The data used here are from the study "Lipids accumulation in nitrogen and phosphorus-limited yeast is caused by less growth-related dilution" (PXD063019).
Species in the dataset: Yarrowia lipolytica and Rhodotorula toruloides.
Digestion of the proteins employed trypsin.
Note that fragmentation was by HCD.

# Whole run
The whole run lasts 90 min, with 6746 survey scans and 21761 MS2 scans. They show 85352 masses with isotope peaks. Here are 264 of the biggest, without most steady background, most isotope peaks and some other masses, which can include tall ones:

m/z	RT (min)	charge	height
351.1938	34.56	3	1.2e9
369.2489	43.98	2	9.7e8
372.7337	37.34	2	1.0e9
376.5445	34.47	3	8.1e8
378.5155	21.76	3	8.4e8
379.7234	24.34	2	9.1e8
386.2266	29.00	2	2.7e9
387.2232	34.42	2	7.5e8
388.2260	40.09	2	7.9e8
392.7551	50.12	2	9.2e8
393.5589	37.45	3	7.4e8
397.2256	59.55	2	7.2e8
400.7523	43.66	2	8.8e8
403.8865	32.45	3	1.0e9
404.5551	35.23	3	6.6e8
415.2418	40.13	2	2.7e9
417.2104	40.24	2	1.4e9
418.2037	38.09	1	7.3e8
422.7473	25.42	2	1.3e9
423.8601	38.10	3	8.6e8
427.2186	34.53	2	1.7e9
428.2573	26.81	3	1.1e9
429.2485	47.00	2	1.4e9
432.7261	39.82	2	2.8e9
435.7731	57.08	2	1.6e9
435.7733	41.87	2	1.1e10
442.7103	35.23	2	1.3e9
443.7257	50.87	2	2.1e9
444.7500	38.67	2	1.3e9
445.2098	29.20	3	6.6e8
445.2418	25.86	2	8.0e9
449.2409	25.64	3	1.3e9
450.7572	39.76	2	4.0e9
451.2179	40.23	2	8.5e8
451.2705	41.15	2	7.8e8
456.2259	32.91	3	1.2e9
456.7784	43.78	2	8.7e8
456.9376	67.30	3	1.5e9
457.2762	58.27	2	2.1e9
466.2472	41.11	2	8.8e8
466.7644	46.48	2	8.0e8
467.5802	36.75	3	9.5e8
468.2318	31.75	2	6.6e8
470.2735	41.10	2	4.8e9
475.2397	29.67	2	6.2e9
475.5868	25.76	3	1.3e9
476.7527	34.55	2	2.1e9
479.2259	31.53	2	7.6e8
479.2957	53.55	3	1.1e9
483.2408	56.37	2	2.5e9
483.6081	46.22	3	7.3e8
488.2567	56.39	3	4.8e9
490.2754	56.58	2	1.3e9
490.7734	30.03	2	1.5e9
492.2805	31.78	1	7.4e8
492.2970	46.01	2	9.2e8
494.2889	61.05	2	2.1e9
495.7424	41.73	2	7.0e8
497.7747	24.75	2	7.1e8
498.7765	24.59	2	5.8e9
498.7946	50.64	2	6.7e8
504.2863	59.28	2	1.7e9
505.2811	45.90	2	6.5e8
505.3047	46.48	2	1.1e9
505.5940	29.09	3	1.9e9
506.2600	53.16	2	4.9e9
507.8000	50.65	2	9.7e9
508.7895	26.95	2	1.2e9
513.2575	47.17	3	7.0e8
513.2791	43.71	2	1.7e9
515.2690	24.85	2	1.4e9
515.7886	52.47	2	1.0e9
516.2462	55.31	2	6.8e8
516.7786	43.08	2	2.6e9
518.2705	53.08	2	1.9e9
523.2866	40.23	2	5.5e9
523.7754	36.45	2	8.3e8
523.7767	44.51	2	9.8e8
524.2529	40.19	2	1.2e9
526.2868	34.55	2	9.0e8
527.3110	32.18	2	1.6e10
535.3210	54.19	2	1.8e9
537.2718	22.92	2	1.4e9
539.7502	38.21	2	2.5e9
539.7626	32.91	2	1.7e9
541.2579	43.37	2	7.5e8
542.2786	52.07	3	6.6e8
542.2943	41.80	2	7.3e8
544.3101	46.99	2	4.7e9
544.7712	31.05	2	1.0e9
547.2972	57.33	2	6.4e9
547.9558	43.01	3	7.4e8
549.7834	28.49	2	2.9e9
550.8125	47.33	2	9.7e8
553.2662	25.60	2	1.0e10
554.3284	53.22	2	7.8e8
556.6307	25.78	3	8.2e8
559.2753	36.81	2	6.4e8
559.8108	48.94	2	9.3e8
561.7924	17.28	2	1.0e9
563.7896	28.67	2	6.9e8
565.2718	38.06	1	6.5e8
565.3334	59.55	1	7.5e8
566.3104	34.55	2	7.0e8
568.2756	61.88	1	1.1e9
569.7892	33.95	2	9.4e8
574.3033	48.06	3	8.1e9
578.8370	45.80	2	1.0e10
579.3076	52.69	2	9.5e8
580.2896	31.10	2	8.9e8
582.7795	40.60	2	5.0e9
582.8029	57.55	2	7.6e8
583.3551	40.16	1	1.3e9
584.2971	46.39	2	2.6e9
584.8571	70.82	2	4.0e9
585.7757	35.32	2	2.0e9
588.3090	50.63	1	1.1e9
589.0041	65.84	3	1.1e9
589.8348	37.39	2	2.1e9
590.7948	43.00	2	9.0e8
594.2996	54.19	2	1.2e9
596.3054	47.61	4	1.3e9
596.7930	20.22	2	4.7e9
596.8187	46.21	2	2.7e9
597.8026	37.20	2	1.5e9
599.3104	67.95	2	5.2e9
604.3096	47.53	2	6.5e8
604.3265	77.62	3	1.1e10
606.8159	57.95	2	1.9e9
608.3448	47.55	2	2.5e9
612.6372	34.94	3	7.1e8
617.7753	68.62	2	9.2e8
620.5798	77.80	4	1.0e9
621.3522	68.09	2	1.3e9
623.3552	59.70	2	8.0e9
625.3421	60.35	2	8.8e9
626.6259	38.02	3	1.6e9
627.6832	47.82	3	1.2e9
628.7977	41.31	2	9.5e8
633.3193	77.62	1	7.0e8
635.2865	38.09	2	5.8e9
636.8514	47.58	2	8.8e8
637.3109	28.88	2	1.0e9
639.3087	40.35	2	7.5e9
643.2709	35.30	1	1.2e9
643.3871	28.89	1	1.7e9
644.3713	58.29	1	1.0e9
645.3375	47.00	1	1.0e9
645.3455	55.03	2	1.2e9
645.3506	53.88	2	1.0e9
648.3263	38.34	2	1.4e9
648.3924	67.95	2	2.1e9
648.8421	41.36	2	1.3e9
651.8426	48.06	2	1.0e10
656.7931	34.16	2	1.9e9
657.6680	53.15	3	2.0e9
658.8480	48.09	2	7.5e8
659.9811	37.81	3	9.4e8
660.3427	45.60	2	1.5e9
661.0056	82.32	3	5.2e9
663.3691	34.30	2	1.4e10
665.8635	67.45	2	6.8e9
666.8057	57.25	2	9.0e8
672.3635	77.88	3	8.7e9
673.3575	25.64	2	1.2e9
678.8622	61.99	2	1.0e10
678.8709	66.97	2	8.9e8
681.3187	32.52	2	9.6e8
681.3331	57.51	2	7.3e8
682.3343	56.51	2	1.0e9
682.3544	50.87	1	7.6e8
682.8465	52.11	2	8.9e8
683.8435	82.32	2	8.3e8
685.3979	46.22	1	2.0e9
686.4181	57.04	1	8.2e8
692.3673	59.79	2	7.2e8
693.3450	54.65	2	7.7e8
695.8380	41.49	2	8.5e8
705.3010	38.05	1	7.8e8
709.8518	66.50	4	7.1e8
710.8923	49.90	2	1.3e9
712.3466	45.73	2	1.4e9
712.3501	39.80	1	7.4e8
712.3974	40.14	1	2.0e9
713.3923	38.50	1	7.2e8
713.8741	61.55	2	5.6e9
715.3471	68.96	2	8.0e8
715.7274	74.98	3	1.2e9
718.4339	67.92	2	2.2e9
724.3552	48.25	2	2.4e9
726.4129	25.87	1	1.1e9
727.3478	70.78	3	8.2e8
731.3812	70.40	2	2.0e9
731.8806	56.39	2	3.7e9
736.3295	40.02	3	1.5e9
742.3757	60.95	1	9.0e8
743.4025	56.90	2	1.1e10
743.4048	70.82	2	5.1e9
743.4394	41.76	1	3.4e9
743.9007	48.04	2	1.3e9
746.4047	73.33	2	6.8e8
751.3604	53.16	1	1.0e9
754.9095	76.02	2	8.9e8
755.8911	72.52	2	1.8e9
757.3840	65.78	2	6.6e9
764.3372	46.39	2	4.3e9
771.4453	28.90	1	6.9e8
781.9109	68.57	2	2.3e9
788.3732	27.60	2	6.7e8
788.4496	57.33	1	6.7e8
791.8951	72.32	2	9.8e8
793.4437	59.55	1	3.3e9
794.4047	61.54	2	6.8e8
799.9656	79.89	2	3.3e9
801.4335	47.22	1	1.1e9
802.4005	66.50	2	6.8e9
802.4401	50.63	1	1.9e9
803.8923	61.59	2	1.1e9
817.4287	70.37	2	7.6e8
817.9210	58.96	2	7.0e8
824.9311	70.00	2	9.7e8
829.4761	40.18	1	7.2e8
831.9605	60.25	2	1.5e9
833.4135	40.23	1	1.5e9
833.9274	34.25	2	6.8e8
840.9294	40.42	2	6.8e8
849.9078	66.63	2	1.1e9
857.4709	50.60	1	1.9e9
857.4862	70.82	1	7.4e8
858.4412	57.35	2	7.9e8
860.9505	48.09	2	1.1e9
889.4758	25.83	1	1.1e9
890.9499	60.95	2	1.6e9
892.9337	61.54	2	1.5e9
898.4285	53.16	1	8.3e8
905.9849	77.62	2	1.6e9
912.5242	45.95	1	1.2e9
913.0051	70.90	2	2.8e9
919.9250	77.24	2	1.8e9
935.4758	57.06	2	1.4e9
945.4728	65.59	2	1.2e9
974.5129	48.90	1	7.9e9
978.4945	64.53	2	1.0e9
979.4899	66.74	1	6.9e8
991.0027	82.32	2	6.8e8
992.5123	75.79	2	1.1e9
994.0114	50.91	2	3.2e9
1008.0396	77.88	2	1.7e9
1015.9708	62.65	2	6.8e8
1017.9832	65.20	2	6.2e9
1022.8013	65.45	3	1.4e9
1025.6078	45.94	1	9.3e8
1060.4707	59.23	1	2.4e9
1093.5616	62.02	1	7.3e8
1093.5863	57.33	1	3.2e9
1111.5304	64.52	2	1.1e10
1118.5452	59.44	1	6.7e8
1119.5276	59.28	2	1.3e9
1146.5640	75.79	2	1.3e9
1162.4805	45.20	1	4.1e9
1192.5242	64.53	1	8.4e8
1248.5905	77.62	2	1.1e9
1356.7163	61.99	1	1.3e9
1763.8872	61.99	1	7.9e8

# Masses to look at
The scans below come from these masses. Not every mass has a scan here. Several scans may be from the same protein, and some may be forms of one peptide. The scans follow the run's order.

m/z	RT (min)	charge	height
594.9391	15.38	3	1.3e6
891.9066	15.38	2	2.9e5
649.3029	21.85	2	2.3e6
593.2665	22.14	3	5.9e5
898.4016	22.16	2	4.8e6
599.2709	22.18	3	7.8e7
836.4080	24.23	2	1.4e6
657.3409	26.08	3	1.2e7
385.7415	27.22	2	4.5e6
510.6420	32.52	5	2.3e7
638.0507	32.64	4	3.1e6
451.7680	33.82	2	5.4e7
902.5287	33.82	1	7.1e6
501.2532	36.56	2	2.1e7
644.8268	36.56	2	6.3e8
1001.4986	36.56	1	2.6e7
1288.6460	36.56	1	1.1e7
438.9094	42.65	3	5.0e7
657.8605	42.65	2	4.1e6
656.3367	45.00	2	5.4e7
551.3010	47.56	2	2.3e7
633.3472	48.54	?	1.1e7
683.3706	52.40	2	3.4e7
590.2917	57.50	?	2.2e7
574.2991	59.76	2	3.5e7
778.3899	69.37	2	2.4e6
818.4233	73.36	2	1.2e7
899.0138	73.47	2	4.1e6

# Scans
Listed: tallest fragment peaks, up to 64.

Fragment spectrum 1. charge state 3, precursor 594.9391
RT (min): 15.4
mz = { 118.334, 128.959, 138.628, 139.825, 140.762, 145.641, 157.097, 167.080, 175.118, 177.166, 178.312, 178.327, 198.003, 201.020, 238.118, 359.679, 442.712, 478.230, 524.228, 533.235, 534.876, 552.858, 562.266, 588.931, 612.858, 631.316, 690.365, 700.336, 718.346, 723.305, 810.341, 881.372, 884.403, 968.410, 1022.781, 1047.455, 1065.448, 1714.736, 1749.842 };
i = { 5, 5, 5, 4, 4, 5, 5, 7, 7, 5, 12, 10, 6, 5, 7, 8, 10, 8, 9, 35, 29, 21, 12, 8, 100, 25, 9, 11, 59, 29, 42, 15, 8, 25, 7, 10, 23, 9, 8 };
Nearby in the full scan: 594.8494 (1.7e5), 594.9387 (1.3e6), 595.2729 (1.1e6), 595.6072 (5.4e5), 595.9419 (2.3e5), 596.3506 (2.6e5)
Leading candidate: RASASSASPSASGSSEGMR (0.90)
Assigned peaks: {"175.118": "y1", "359.679": "b8^2", "442.712": "b10-18^2", "478.230": "b11-18^2", "524.228": "y11-18^2", "533.235": "y11^2", "588.931": "precursor-18^3", "631.316": "b7", "700.336": "b8-18", "718.346": "b8", "723.305": "y7", "810.341": "y8", "881.372": "y9", "968.410": "y10", "1047.455": "y11-18", "1065.448": "y11"}

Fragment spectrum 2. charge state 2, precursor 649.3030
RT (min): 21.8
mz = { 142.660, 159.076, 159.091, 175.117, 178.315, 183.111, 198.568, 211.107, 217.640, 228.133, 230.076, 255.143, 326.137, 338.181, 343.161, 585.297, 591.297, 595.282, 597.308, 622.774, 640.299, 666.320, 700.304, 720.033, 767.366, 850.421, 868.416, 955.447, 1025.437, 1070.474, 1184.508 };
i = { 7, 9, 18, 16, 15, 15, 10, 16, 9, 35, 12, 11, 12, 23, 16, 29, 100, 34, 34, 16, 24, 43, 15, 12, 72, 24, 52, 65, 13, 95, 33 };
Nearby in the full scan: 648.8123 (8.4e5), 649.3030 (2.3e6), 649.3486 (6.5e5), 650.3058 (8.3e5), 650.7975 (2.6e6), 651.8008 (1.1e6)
Leading candidate: LNDSTTAQEYR (0.99)
Assigned peaks: {"175.117": "y1", "211.107": "b2-17", "228.133": "b2", "230.076": "int. ND", "326.137": "b3-17", "338.181": "y2", "343.161": "b3", "595.282": "y4", "640.299": "precursor-18^2", "666.320": "y5", "767.366": "y6", "868.416": "y7", "955.447": "y8", "1070.474": "y9", "1184.508": "y10"}

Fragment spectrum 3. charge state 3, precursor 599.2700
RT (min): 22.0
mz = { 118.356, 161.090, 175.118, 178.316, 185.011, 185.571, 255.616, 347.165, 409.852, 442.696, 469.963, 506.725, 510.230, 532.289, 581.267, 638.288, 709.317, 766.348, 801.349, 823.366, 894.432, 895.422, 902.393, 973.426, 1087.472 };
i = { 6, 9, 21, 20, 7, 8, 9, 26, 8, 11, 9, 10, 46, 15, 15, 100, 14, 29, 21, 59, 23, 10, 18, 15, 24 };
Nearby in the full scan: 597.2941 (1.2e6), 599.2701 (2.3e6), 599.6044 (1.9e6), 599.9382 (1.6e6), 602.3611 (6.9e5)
Leading candidate: TSSGHPYATAGGAGAYGDR (0.99)
Assigned peaks: {"161.090": "a2", "175.118": "y1", "255.616": "y4^2", "347.165": "y3", "442.696": "b9-18^2", "506.725": "b11-18^2", "510.230": "y4", "581.267": "y5", "638.288": "y6", "709.317": "y7", "766.348": "y8", "801.349": "b8", "823.366": "y9", "902.393": "b9", "973.426": "b10", "1087.472": "b12"}

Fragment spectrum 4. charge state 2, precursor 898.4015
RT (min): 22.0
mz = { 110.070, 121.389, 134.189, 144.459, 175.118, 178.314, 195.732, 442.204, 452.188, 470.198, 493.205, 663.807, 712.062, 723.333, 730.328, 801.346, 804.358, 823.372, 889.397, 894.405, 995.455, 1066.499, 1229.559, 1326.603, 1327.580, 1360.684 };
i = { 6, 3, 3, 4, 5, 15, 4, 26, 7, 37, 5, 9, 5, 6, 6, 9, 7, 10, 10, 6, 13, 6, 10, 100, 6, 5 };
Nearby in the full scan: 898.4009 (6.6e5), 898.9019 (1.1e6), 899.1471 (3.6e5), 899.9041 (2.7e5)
Same neutral mass as scan 3, at another charge and at about the same time. Shared peaks include that scan's b8, y1 and y9.
Leading candidate: TSSGHPYATAGGAGAYGDR (0.90)
Assigned peaks: {"110.070": "immonium H", "175.118": "y1", "442.204": "a5", "452.188": "b5-18", "470.198": "b5", "493.205": "y4-17", "663.807": "y14^2", "723.333": "y15-18^2", "730.328": "b7", "801.346": "b8", "804.358": "y17^2", "823.372": "y9", "889.397": "precursor-18^2", "894.405": "y10", "995.455": "y11", "1066.499": "y12", "1229.559": "y13", "1326.603": "y14"}

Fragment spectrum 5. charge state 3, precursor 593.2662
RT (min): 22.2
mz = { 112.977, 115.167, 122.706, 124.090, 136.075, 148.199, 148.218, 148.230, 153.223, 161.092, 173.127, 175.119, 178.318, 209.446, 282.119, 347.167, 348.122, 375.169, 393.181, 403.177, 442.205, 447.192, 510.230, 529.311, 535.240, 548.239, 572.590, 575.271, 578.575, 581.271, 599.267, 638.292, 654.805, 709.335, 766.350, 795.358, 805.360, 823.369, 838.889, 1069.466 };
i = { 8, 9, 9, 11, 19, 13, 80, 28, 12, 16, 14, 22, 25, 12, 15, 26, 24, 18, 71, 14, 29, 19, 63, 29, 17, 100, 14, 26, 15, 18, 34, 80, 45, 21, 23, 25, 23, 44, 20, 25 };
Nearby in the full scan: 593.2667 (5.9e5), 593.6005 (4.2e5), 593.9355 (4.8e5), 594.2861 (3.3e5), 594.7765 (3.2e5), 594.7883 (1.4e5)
Against scan 3, the neutral mass is about 18.01 Da lighter. Recurring here: that scan's y1, y3, y4, y5, y6, y8 and y9. Shifted by that mass: scan 3's b12 to 1069.466.
Leading candidate: TSSGHPYAT[Dehydrated]AGGAGAYGDR (0.80)
Assigned peaks: {"136.075": "immonium Y", "161.092": "a2", "175.119": "y1", "282.119": "int. SGH", "347.167": "y3", "375.169": "y8-17^2", "403.177": "y9-18^2", "510.230": "y4", "535.240": "b12^2", "581.271": "y5", "599.267": "b14^2", "638.292": "y6", "654.805": "y14^2", "709.335": "y7", "766.350": "y8", "795.358": "y17^2", "805.360": "y9-18", "823.369": "y9", "838.889": "y18^2", "1069.466": "b12"}

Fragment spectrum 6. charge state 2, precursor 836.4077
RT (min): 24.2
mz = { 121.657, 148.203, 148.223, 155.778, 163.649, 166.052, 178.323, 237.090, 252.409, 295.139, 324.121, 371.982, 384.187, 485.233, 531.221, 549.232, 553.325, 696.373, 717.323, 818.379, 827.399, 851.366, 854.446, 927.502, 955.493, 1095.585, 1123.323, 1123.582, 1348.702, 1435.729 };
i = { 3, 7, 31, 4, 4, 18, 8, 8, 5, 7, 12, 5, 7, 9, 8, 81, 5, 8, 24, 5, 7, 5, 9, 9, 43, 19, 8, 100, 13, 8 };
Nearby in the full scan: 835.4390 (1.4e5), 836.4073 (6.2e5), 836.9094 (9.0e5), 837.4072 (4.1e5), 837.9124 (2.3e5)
Leading candidate: VGRQPSASATPAPGASAM[Oxidation] (0.90)
Assigned peaks: {"166.052": "y1", "237.090": "y2", "324.121": "y3", "384.187": "int. QPSA", "485.233": "y6-64", "531.221": "y6-18", "549.232": "y6", "696.373": "b7", "717.323": "y8", "818.379": "y9", "827.399": "precursor-18^2", "854.446": "b9", "927.502": "a10", "955.493": "b10", "1095.585": "a12", "1123.582": "b12", "1348.702": "b15", "1435.729": "b16"}

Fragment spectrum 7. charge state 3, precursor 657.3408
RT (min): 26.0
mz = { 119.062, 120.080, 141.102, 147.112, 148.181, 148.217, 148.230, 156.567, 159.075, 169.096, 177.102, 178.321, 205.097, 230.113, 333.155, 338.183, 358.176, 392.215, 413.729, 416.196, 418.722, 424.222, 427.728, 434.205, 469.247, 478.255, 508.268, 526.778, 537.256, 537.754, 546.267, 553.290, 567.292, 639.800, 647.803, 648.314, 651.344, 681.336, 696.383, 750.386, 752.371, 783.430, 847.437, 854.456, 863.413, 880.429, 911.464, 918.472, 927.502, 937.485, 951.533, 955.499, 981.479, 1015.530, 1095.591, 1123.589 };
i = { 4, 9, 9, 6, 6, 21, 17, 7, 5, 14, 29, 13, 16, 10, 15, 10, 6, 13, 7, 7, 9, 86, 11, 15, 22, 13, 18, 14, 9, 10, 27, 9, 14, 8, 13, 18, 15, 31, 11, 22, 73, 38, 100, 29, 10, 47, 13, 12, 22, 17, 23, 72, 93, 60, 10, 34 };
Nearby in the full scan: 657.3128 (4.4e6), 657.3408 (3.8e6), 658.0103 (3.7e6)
Against scan 6, the neutral mass is about 298.20 Da heavier. Shared peaks include scan 6's b7, b9, b10 and b12. Moved by the same mass: scan 6's y6 to 847.437 (y9 here), y8 to 1015.530 (y11 here).
Leading candidate: VGRQPSASATPAPGASAM[Oxidation]AVK (0.90)
Assigned peaks: {"141.102": "int. PA-28", "147.112": "y1", "169.096": "int. PA", "230.113": "int. ASA", "338.183": "y7-18^2", "392.215": "b8^2", "418.722": "b9-18^2", "424.222": "y9^2", "427.728": "b9^2", "469.247": "b10-18^2", "478.255": "b10^2", "508.268": "y11^2", "526.778": "b11^2", "553.290": "b12-18^2", "651.344": "precursor-18^3", "696.383": "b7", "750.386": "y8", "847.437": "y9", "854.456": "b9", "918.472": "y10", "927.502": "a10", "937.485": "b10-18", "951.533": "y11-64", "955.499": "b10", "1015.530": "y11", "1095.591": "a12", "1123.589": "b12"}

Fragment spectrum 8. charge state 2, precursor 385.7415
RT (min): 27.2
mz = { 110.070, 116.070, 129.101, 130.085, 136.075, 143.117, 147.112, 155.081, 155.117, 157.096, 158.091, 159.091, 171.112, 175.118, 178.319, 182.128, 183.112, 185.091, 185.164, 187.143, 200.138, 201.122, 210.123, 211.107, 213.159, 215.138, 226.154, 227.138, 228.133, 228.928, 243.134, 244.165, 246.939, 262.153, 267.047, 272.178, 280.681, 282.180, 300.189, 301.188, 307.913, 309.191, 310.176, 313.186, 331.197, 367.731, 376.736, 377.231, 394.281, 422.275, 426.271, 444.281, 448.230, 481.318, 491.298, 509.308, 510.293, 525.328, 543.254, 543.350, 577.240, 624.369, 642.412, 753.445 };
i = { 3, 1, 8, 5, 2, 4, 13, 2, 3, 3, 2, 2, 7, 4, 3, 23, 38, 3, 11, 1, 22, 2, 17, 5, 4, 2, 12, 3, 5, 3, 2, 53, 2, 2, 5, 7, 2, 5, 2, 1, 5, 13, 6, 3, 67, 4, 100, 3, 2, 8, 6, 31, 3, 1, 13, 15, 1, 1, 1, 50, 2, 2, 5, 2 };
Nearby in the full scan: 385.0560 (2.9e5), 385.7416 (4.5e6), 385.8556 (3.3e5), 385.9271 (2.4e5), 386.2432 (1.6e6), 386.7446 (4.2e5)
Leading candidate: QVVISPK (0.99)
Assigned peaks: {"129.101": "y1-18", "130.085": "y1-17", "147.112": "y1", "157.096": "int. SP-28", "183.112": "int. IS-18", "185.091": "int. SP", "185.164": "int. VI-28", "200.138": "a2", "201.122": "int. IS", "210.123": "b2-18", "211.107": "b2-17", "213.159": "int. VI", "226.154": "y2-18", "227.138": "y2-17", "228.133": "b2", "244.165": "y2", "272.178": "y5^2", "282.180": "int. VIS-18", "300.189": "int. VIS", "309.191": "b3-18", "310.176": "b3-17", "313.186": "y3-18", "331.197": "y3", "376.736": "precursor-18^2", "377.231": "precursor-17^2", "422.275": "b4-18", "426.271": "y4-18", "444.281": "y4", "509.308": "b5-18", "510.293": "b5-17", "543.350": "y5", "624.369": "b6", "642.412": "y6"}

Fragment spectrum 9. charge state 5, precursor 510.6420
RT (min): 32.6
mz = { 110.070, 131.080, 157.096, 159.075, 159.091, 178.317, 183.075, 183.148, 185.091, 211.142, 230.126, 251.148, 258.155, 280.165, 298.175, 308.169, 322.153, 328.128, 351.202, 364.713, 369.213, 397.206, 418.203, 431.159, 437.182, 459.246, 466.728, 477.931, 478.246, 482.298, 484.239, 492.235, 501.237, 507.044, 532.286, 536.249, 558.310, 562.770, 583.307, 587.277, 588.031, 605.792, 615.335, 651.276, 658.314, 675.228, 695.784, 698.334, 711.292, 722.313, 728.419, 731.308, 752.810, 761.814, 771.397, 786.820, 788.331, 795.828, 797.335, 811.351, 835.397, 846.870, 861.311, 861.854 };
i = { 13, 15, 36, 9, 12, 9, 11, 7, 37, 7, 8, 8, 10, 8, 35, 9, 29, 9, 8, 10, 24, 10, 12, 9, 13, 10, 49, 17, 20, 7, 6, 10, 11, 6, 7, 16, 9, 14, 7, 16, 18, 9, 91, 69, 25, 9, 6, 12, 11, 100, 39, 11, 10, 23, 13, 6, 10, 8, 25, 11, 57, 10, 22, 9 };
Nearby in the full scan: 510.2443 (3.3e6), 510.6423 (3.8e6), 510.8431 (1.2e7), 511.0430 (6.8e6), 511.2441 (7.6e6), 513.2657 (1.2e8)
Leading candidate: [Acetyl]-SATAAHHSSSHSGSSSSNVIGVHFR (0.60)
Assigned peaks: {"110.070": "immonium H", "183.075": "b2-18", "230.126": "y3^2", "308.169": "y5^2", "364.713": "y6^2", "459.246": "y3", "507.044": "precursor-18^5", "558.310": "y4", "615.335": "y5", "728.419": "y6", "795.828": "b17-18^2", "861.854": "b18^2"}

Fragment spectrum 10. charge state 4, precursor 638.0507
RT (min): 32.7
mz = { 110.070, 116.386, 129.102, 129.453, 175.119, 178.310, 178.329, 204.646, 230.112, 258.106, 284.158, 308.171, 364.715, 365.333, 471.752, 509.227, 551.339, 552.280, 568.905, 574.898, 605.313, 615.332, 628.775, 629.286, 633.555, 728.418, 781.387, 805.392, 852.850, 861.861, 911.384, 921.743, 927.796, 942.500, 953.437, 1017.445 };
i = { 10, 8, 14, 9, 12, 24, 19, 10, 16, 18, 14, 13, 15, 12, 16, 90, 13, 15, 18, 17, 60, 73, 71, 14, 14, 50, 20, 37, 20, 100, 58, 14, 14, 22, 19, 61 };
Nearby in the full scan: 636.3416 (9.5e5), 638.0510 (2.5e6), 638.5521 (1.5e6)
Leading candidate: [Acetyl]-SATAAHHSSSHSGSSSSNVIGVHFR (0.60)
Assigned peaks: {"110.070": "immonium H", "175.119": "y1", "308.171": "y5^2", "364.715": "y6^2", "574.898": "b18^3", "615.332": "y5", "633.555": "precursor-18^4", "728.418": "y6", "852.850": "b18-18^2", "861.861": "b18^2", "911.384": "b19^2"}

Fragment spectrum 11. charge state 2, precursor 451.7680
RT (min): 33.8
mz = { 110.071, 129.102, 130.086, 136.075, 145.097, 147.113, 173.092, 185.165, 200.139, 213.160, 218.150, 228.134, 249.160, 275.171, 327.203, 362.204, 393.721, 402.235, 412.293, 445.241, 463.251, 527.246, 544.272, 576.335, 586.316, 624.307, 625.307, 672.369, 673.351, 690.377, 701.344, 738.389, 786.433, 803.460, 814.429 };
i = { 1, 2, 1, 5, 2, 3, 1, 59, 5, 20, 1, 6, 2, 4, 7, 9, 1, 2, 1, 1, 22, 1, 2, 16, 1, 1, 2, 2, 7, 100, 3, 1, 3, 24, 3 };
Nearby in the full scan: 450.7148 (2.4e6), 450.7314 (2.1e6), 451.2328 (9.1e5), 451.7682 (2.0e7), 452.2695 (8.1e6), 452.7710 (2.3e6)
Leading candidate: VLNITSGAK (0.99)
Assigned peaks: {"129.102": "y1-18", "130.086": "y1-17", "147.113": "y1", "173.092": "y4-17^2", "185.165": "a2", "200.139": "y2-18", "213.160": "b2", "218.150": "y2", "228.134": "int. LN", "275.171": "y3", "327.203": "b3", "362.204": "y4", "393.721": "y8-17^2", "402.235": "y8^2", "445.241": "y5-18", "463.251": "y5", "576.335": "y6", "672.369": "y7-18", "673.351": "y7-17", "690.377": "y7", "786.433": "y8-17", "803.460": "y8"}

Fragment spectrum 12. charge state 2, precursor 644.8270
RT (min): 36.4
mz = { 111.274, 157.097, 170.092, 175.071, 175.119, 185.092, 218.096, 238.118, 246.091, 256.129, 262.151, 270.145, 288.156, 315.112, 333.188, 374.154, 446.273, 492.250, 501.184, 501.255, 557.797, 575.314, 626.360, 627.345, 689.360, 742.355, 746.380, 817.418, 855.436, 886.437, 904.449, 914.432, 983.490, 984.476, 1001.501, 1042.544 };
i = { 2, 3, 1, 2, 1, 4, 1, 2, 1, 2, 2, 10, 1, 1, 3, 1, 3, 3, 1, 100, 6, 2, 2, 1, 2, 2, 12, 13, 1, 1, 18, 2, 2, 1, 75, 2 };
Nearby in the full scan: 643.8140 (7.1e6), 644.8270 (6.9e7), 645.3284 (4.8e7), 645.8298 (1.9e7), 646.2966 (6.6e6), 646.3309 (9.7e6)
Leading candidate: SSIPSAGNELASR (0.99)
Assigned peaks: {"157.097": "int. PS-28", "175.071": "b2", "175.119": "y1", "185.092": "int. PS", "238.118": "int. PSA-18", "256.129": "int. PSA", "262.151": "y2", "270.145": "b3-18", "288.156": "b3", "333.188": "y3", "446.273": "y4", "492.250": "y10-18^2", "501.255": "y10^2", "557.797": "y11^2", "575.314": "y5", "689.360": "y6", "746.380": "y7", "817.418": "y8", "886.437": "y9-18", "904.449": "y9", "983.490": "y10-18", "984.476": "y10-17", "1001.501": "y10"}

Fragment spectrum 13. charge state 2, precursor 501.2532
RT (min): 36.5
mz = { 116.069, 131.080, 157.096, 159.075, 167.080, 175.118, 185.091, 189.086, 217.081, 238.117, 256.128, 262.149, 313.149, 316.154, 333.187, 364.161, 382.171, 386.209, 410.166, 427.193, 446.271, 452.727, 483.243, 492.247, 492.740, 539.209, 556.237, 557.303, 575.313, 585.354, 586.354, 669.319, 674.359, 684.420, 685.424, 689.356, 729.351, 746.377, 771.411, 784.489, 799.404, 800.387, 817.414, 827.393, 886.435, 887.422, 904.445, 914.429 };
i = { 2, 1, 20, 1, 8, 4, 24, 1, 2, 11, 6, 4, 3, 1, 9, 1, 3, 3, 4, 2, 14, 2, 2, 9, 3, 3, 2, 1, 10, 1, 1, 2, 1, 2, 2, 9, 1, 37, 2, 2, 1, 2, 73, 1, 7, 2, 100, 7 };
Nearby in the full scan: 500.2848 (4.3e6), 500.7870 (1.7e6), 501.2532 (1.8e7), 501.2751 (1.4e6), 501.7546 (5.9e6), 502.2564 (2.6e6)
Relative to scan 12, this peptide measures about 287.15 Da lighter. The two peak together, so the shorter may have broken off the longer in the ion source. The peaks in common include scan 12's y2, y3, y4, y5, y6, y7, y8 and y9.
Leading candidate: PSAGNELASR (0.99)
Assigned peaks: {"131.080": "int. SA-28", "157.096": "a2", "159.075": "int. SA", "167.080": "b2-18", "175.118": "y1", "185.091": "b2", "238.117": "b3-18", "256.128": "b3", "262.149": "y2", "313.149": "b4", "333.187": "y3", "410.166": "b5-17", "427.193": "b5", "446.271": "y4", "452.727": "y9^2", "492.247": "precursor-18^2", "492.740": "precursor-17^2", "539.209": "b6-17", "556.237": "b6", "557.303": "y5-18", "575.313": "y5", "669.319": "b7", "689.356": "y6", "729.351": "y7-17", "746.377": "y7", "799.404": "y8-18", "800.387": "y8-17", "817.414": "y8", "827.393": "b9", "886.435": "y9-18", "887.422": "y9-17", "904.445": "y9"}

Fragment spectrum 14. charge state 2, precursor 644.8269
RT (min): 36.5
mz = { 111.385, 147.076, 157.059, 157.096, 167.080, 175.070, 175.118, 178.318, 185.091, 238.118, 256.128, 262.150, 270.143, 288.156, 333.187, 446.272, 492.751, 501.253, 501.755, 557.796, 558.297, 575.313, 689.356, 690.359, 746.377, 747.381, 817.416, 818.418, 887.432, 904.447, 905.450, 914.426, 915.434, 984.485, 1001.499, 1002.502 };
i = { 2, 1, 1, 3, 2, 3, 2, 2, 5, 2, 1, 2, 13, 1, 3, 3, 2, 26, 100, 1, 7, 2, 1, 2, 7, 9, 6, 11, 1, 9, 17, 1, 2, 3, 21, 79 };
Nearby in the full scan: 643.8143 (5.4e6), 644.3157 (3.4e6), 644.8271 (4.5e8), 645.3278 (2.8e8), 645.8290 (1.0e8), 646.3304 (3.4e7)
The same precursor as scan 12 and at about the same time. The peaks in common include scan 12's y5, y6, y7, y8, y9, y10, y10^2 and y11^2.
Leading candidate: SSIPSAGNELASR (0.99)
Assigned peaks: {"147.076": "a2", "157.059": "b2-18", "175.070": "b2", "175.118": "y1", "238.118": "int. PSA-18", "256.128": "int. PSA", "262.150": "y2", "270.143": "b3-18", "288.156": "b3", "333.187": "y3", "446.272": "y4", "501.253": "y10^2", "557.796": "y11^2", "575.313": "y5", "689.356": "y6", "746.377": "y7", "817.416": "y8", "904.447": "y9", "1001.499": "y10"}

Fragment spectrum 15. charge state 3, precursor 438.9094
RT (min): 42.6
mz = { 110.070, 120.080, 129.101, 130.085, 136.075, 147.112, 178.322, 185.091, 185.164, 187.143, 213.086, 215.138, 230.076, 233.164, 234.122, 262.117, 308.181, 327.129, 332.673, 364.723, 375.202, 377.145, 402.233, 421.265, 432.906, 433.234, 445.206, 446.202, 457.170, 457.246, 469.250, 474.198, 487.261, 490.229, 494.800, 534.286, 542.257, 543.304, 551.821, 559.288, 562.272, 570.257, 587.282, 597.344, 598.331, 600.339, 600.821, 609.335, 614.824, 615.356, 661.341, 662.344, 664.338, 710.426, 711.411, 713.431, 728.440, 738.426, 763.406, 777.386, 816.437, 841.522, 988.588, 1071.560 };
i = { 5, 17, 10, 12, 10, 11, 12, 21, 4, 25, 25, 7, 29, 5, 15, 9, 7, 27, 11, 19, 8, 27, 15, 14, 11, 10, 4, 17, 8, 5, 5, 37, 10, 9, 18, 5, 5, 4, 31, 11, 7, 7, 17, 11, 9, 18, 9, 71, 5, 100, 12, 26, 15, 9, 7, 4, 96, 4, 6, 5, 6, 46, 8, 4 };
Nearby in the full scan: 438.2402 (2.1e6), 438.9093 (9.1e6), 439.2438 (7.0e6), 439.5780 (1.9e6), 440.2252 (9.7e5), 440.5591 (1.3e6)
Leading candidate: PDNFLIGRPGTK (0.99)
Assigned peaks: {"120.080": "immonium F", "129.101": "y1-18", "130.085": "y1-17", "147.112": "y1", "185.091": "a2", "213.086": "b2", "230.076": "int. DN", "234.122": "int. NF-28", "262.117": "int. NF", "308.181": "y6^2", "327.129": "b3", "364.723": "y7^2", "375.202": "int. NFL", "377.145": "int. DNF", "402.233": "y4", "421.265": "y8^2", "432.906": "precursor-18^3", "433.234": "precursor-17^3", "446.202": "a4", "457.170": "b4-17", "457.246": "b8^2", "474.198": "b4", "490.229": "int. DNFL", "494.800": "y9^2", "534.286": "b10^2", "543.304": "y10-17^2", "551.821": "y10^2", "559.288": "a5", "570.257": "b5-17", "587.282": "b5", "597.344": "y6-18", "598.331": "y6-17", "600.821": "y11-17^2", "609.335": "y11^2", "615.356": "y6", "710.426": "y7-18", "711.411": "y7-17", "728.440": "y7", "841.522": "y8", "988.588": "y9"}

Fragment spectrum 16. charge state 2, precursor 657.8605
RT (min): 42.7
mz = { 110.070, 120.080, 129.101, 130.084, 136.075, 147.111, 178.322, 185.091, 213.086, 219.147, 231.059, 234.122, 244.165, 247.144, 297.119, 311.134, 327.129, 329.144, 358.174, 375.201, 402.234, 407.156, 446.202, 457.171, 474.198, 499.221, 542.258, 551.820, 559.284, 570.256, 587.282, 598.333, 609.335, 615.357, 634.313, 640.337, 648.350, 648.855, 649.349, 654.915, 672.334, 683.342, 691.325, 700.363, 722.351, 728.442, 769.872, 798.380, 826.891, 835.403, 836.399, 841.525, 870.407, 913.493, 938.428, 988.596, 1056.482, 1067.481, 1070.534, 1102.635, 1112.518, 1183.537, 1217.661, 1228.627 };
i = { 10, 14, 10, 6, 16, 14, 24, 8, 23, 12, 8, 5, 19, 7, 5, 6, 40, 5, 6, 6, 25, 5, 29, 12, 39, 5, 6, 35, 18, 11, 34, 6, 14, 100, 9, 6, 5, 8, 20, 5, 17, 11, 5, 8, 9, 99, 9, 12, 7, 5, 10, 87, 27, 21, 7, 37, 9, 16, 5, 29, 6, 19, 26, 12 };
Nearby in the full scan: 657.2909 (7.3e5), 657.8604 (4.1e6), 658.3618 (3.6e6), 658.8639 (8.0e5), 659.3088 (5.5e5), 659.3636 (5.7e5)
The same neutral mass as scan 15, in a different charge state and at about the same time. Recurring here: scan 15's y1, y4, y6, y7, y8, y9, y10^2 and y11^2.
Leading candidate: PDNFLIGRPGTK (0.99)
Assigned peaks: {"120.080": "immonium F", "129.101": "y1-18", "130.084": "y1-17", "147.111": "y1", "185.091": "a2", "213.086": "b2", "327.129": "b3", "375.201": "int. NFL", "402.234": "y4", "446.202": "a4", "457.171": "b4-17", "474.198": "b4", "551.820": "y10^2", "559.284": "a5", "570.256": "b5-17", "587.282": "b5", "598.333": "y6-17", "609.335": "y11^2", "615.357": "y6", "648.855": "precursor-18^2", "649.349": "precursor-17^2", "683.342": "b6-17", "700.363": "b6", "728.442": "y7", "841.525": "y8", "913.493": "b8", "988.596": "y9", "1102.635": "y10", "1217.661": "y11"}

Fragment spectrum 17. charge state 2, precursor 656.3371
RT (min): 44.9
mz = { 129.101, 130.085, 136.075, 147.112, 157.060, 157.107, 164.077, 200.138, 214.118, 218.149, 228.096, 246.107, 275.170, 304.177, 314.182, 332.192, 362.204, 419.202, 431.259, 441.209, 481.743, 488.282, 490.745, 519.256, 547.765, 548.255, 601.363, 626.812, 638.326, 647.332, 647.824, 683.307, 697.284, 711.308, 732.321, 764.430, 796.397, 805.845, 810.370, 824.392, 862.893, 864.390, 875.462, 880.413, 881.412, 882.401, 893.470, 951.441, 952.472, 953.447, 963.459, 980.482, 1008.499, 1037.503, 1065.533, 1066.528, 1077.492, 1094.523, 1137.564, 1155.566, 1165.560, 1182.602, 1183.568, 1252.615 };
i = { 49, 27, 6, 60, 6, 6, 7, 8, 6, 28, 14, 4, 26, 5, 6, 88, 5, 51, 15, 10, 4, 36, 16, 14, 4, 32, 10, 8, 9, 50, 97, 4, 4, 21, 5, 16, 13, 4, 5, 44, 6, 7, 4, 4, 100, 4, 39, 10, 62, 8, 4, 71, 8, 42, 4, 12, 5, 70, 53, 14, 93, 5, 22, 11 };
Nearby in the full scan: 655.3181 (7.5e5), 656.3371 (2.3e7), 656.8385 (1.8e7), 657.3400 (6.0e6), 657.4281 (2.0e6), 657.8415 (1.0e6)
Leading candidate: RFDEYLGVGGAK (0.99)
Assigned peaks: {"129.101": "y1-18", "130.085": "y1-17", "136.075": "immonium Y", "147.112": "y1", "200.138": "y2-18", "214.118": "int. GVG", "218.149": "y2", "275.170": "y3", "304.177": "b2", "314.182": "y4-18", "332.192": "y4", "419.202": "b3", "431.259": "y5", "441.209": "b7^2", "481.743": "b8-18^2", "488.282": "y6", "490.745": "b8^2", "519.256": "b9^2", "547.765": "b10^2", "601.363": "y7", "647.332": "precursor-18^2", "647.824": "precursor-17^2", "711.308": "b5", "764.430": "y8", "796.397": "a6", "824.392": "b6", "864.390": "b7-17", "875.462": "y9-18", "881.412": "b7", "893.470": "y9", "963.459": "b8-17", "980.482": "b8", "1008.499": "y10", "1037.503": "b9", "1066.528": "a10", "1077.492": "b10-17", "1094.523": "b10", "1137.564": "y11-18", "1155.566": "y11", "1165.560": "b11"}

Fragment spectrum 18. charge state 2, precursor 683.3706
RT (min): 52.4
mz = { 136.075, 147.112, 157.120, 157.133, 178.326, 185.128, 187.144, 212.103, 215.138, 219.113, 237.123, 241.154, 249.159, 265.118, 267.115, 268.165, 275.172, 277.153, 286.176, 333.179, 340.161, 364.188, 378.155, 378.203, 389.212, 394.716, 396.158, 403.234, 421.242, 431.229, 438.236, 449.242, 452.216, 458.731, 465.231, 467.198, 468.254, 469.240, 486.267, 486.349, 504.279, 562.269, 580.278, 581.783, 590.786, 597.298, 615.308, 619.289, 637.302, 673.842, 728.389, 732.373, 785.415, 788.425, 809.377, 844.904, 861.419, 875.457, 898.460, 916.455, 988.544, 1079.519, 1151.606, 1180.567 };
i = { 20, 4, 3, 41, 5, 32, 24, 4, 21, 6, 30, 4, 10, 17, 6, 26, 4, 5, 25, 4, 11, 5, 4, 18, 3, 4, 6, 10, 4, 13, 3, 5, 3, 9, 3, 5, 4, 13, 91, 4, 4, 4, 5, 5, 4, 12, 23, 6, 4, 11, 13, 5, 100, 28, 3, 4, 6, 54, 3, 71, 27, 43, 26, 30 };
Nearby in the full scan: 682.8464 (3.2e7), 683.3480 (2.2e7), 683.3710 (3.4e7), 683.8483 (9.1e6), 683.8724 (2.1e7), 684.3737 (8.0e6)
Leading candidate: TLYISPNTTSIR (0.50)
Assigned peaks: {"136.075": "immonium Y", "187.144": "a2", "215.138": "b2", "364.188": "int. YIS", "378.203": "b3", "394.716": "y7^2", "438.236": "y8^2", "486.267": "y9-17^2", "788.425": "y7", "875.457": "y8", "988.544": "y9", "1151.606": "y10"}
Probable second peptide in the scan: ALTYMGLEPNQK (2+), giving y1 147.112, b2 185.128, y2 275.172, b3 286.176, y3 389.212, b4 449.242, b5 580.278, y5 615.308, b6 637.302, y6 728.389, y7 785.415, y8 916.455, y9 1079.519, y10 1180.567

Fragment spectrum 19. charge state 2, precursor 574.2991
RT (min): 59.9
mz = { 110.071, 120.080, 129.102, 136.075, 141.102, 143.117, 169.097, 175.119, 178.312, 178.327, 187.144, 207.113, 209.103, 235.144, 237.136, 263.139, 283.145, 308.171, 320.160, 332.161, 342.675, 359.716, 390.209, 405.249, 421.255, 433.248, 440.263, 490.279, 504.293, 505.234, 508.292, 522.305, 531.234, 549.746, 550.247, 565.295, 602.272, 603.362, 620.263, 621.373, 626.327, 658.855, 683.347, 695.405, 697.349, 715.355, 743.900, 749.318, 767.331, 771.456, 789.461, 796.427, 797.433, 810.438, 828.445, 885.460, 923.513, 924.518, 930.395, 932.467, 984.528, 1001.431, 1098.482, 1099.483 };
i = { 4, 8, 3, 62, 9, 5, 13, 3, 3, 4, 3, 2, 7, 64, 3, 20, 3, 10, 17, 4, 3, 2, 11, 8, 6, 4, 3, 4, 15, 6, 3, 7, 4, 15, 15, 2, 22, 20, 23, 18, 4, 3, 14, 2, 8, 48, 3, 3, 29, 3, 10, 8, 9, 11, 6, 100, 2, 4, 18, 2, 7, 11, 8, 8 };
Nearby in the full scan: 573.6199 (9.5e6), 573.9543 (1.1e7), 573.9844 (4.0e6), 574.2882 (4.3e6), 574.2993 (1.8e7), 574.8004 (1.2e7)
Leading candidate: YVGILAC[Nethylmaleimide]QR (0.99)
Assigned peaks: {"136.075": "immonium Y", "175.119": "y1", "235.144": "a2", "263.139": "b2", "320.160": "b3", "405.249": "a4", "433.248": "b4", "531.234": "y3", "565.295": "precursor-18^2", "602.272": "y4", "715.355": "y5", "828.445": "y6", "885.460": "y7", "984.528": "y8"}
Probable second peptide in the scan: DLKPENILLGADGHVK (3+), giving y4 440.263, y6 626.327, y7 683.347, b6 697.349, y8 796.427, b7 810.438, b8 923.513

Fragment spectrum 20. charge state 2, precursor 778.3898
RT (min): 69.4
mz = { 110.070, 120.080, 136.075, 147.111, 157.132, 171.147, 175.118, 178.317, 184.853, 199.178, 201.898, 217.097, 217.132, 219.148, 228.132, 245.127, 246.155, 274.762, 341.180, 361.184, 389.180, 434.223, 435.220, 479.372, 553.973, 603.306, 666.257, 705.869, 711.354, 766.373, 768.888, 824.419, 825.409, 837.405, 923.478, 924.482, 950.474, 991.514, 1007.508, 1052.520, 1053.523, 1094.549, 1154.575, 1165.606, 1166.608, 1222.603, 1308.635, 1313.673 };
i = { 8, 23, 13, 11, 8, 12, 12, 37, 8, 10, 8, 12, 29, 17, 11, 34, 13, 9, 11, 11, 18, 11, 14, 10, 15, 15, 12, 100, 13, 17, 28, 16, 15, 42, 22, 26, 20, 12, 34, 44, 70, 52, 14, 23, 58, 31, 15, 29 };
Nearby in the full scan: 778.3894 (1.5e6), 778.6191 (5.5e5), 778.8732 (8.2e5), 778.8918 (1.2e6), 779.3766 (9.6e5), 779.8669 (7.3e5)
Leading candidate: FSVQSGLAYELDAR (0.99)
Assigned peaks: {"120.080": "immonium F", "136.075": "immonium Y", "175.118": "y1", "217.097": "b2-18", "246.155": "y2", "361.184": "y3", "603.306": "y5", "766.373": "y6", "837.405": "y7", "1007.508": "y9", "1094.549": "y10", "1222.603": "y11"}

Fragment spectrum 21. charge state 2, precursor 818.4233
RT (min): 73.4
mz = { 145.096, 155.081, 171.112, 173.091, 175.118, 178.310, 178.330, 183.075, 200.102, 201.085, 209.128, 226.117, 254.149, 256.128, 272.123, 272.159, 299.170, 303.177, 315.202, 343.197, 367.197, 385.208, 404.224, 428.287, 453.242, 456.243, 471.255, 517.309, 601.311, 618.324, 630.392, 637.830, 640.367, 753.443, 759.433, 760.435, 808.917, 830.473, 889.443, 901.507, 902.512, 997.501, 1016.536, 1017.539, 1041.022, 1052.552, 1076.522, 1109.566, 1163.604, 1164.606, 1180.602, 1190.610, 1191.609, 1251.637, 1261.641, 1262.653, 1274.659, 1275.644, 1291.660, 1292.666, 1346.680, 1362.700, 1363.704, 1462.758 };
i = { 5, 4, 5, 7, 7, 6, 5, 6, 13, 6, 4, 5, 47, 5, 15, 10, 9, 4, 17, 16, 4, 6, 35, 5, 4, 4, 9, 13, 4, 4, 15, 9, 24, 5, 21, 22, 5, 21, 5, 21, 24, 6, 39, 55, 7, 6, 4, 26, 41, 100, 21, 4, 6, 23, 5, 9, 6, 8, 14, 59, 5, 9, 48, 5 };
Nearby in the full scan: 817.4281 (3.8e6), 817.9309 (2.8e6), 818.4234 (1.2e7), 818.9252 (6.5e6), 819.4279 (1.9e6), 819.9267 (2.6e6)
Leading candidate: EAALAAGC[Nethylmaleimide]AIPDLPAK (0.99)
Assigned peaks: {"173.091": "a2", "183.075": "b2-18", "201.085": "b2", "272.123": "b3", "315.202": "y3", "367.197": "b4-18", "385.208": "b4", "428.287": "y4", "456.243": "b5", "640.367": "y6", "753.443": "y7", "1052.552": "y9", "1109.566": "y10", "1180.602": "y11", "1251.637": "y12"}
Probable second peptide in the scan: ATVAQFDAAELITQR (2+), giving y1 175.118, b3 272.159, y2 303.177, b4 343.197, y3 404.224, b5 471.255, y4 517.309, b6 618.324, y5 630.392, y6 759.433, y7 830.473, y8 901.507, y9 1016.536, y10 1163.604, y11 1291.660, y12 1362.700

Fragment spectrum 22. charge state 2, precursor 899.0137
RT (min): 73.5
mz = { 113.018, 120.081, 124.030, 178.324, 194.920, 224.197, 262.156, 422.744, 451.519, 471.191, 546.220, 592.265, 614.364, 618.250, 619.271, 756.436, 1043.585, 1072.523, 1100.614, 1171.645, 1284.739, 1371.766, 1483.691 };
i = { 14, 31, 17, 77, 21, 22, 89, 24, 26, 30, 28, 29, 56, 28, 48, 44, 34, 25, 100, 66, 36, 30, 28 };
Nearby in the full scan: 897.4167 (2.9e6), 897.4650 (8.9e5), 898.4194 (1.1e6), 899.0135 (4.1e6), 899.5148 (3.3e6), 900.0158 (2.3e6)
Leading candidate: AAAVLSLAGSSLAAPATVAR (0.90)
Assigned peaks: {"614.364": "y6", "756.436": "y8", "1043.585": "y11", "1100.614": "y12", "1171.645": "y13", "1284.739": "y14", "1371.766": "y15"}

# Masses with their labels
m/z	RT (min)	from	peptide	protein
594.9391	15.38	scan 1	RASASSASPSASGSSEGMR	BY PROTMAP: gi|647403466|emb|CDR49580.1| RHTO0S28e00892g1_1 [Rhodosporidium toruloides] (A0A0K3CAR3)
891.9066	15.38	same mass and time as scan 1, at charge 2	RASASSASPSASGSSEGMR	BY PROTMAP: gi|647403466|emb|CDR49580.1| RHTO0S28e00892g1_1 [Rhodosporidium toruloides] (A0A0K3CAR3)
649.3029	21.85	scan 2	LNDSTTAQEYR	BY PROTMAP: gi|342319138|gb|EGU11089.1| purine nucleoside permease [Rhodotorula glutinis ATCC 204091] (A0A0K3CA02)
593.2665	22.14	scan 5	TSSGHPYAT[Dehydrated]AGGAGAYGDR (uncertain)	non-specific serine/threonine protein kinase (A0A061B054), if the peptide is right
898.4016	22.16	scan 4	TSSGHPYATAGGAGAYGDR	non-specific serine/threonine protein kinase (A0A061B054)
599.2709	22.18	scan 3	TSSGHPYATAGGAGAYGDR	non-specific serine/threonine protein kinase (A0A061B054)
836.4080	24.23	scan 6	VGRQPSASATPAPGASAM[Oxidation]	non-specific serine/threonine protein kinase (A0A061B054)
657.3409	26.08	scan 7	VGRQPSASATPAPGASAM[Oxidation]AVK	non-specific serine/threonine protein kinase (A0A061B054)
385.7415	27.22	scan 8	QVVISPK	BY PROTMAP: gi|342319138|gb|EGU11089.1| purine nucleoside permease [Rhodotorula glutinis ATCC 204091] (A0A0K3CA02)
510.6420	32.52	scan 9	[Acetyl]-SATAAHHSSSHSGSSSSNVIGVHFR (uncertain)	non-specific serine/threonine protein kinase (A0A061B054), if the peptide is right
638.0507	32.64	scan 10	[Acetyl]-SATAAHHSSSHSGSSSSNVIGVHFR (uncertain)	non-specific serine/threonine protein kinase (A0A061B054), if the peptide is right
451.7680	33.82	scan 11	VLNITSGAK	BY PROTMAP: gi|342319138|gb|EGU11089.1| purine nucleoside permease [Rhodotorula glutinis ATCC 204091] (A0A0K3CA02)
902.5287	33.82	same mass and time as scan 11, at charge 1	VLNITSGAK	BY PROTMAP: gi|342319138|gb|EGU11089.1| purine nucleoside permease [Rhodotorula glutinis ATCC 204091] (A0A0K3CA02)
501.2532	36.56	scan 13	PSAGNELASR	BY PROTMAP: gi|342319138|gb|EGU11089.1| purine nucleoside permease [Rhodotorula glutinis ATCC 204091] (A0A0K3CA02)
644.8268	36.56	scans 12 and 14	SSIPSAGNELASR	BY PROTMAP: gi|342319138|gb|EGU11089.1| purine nucleoside permease [Rhodotorula glutinis ATCC 204091] (A0A0K3CA02)
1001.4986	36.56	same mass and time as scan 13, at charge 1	PSAGNELASR	BY PROTMAP: gi|342319138|gb|EGU11089.1| purine nucleoside permease [Rhodotorula glutinis ATCC 204091] (A0A0K3CA02)
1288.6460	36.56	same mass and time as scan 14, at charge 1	SSIPSAGNELASR	BY PROTMAP: gi|342319138|gb|EGU11089.1| purine nucleoside permease [Rhodotorula glutinis ATCC 204091] (A0A0K3CA02)
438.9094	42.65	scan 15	PDNFLIGRPGTK	non-specific serine/threonine protein kinase (A0A061B054)
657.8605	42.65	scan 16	PDNFLIGRPGTK	non-specific serine/threonine protein kinase (A0A061B054)
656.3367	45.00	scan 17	RFDEYLGVGGAK	BY PROTMAP: gi|647403466|emb|CDR49580.1| RHTO0S28e00892g1_1 [Rhodosporidium toruloides] (A0A0K3CAR3)
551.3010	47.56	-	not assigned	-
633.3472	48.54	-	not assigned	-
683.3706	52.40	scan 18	TLYISPNTTSIR (uncertain)	Uncharacterized protein (A0A0K3CJH1), if the peptide is right
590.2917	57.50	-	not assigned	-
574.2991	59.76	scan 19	YVGILAC[Nethylmaleimide]QR	Uncharacterized protein (A0A0K3CJH1)
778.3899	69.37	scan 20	FSVQSGLAYELDAR	BY PROTMAP: gi|342319138|gb|EGU11089.1| purine nucleoside permease [Rhodotorula glutinis ATCC 204091] (A0A0K3CA02)
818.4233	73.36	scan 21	EAALAAGC[Nethylmaleimide]AIPDLPAK	Uncharacterized protein (A0A0K3CJH1)
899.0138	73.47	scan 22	AAAVLSLAGSSLAAPATVAR	BY PROTMAP: gi|342319138|gb|EGU11089.1| purine nucleoside permease [Rhodotorula glutinis ATCC 204091] (A0A0K3CA02)

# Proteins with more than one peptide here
- Scans 1 and 17: 2 peptides of BY PROTMAP: gi|647403466|emb|CDR49580.1| RHTO0S28e00892g1_1 [Rhodosporidium toruloides] (FGENESH: predicted gene_5.225, A0A0K3CAR3). These scans cover residues 626-644 and 666-677 of its 920 residues.
- Scans 2, 8, 11, 12, 13, 14, 20 and 22: 7 peptides of BY PROTMAP: gi|342319138|gb|EGU11089.1| purine nucleoside permease [Rhodotorula glutinis ATCC 204091] (FGENESH: predicted gene_3.10, A0A0K3CA02). These scans cover residues 7-46, 155-168 and 211-230 of its 407 residues.
- Scans 3, 4, 6, 7, 15 and 16: 4 peptides of non-specific serine/threonine protein kinase (RHTO0S_07e09274g, A0A061B054). These scans cover residues 147-158, 389-409 and 427-445 of its 514 residues. Scans 5, 9 and 10 may belong here too.
- Scans 19 and 21: 2 peptides of Uncharacterized protein (FGENESH: predicted gene_11.171, A0A0K3CJH1). These scans cover residues 44-52 and 337-352 of its 515 residues. Scan 18 may belong here too.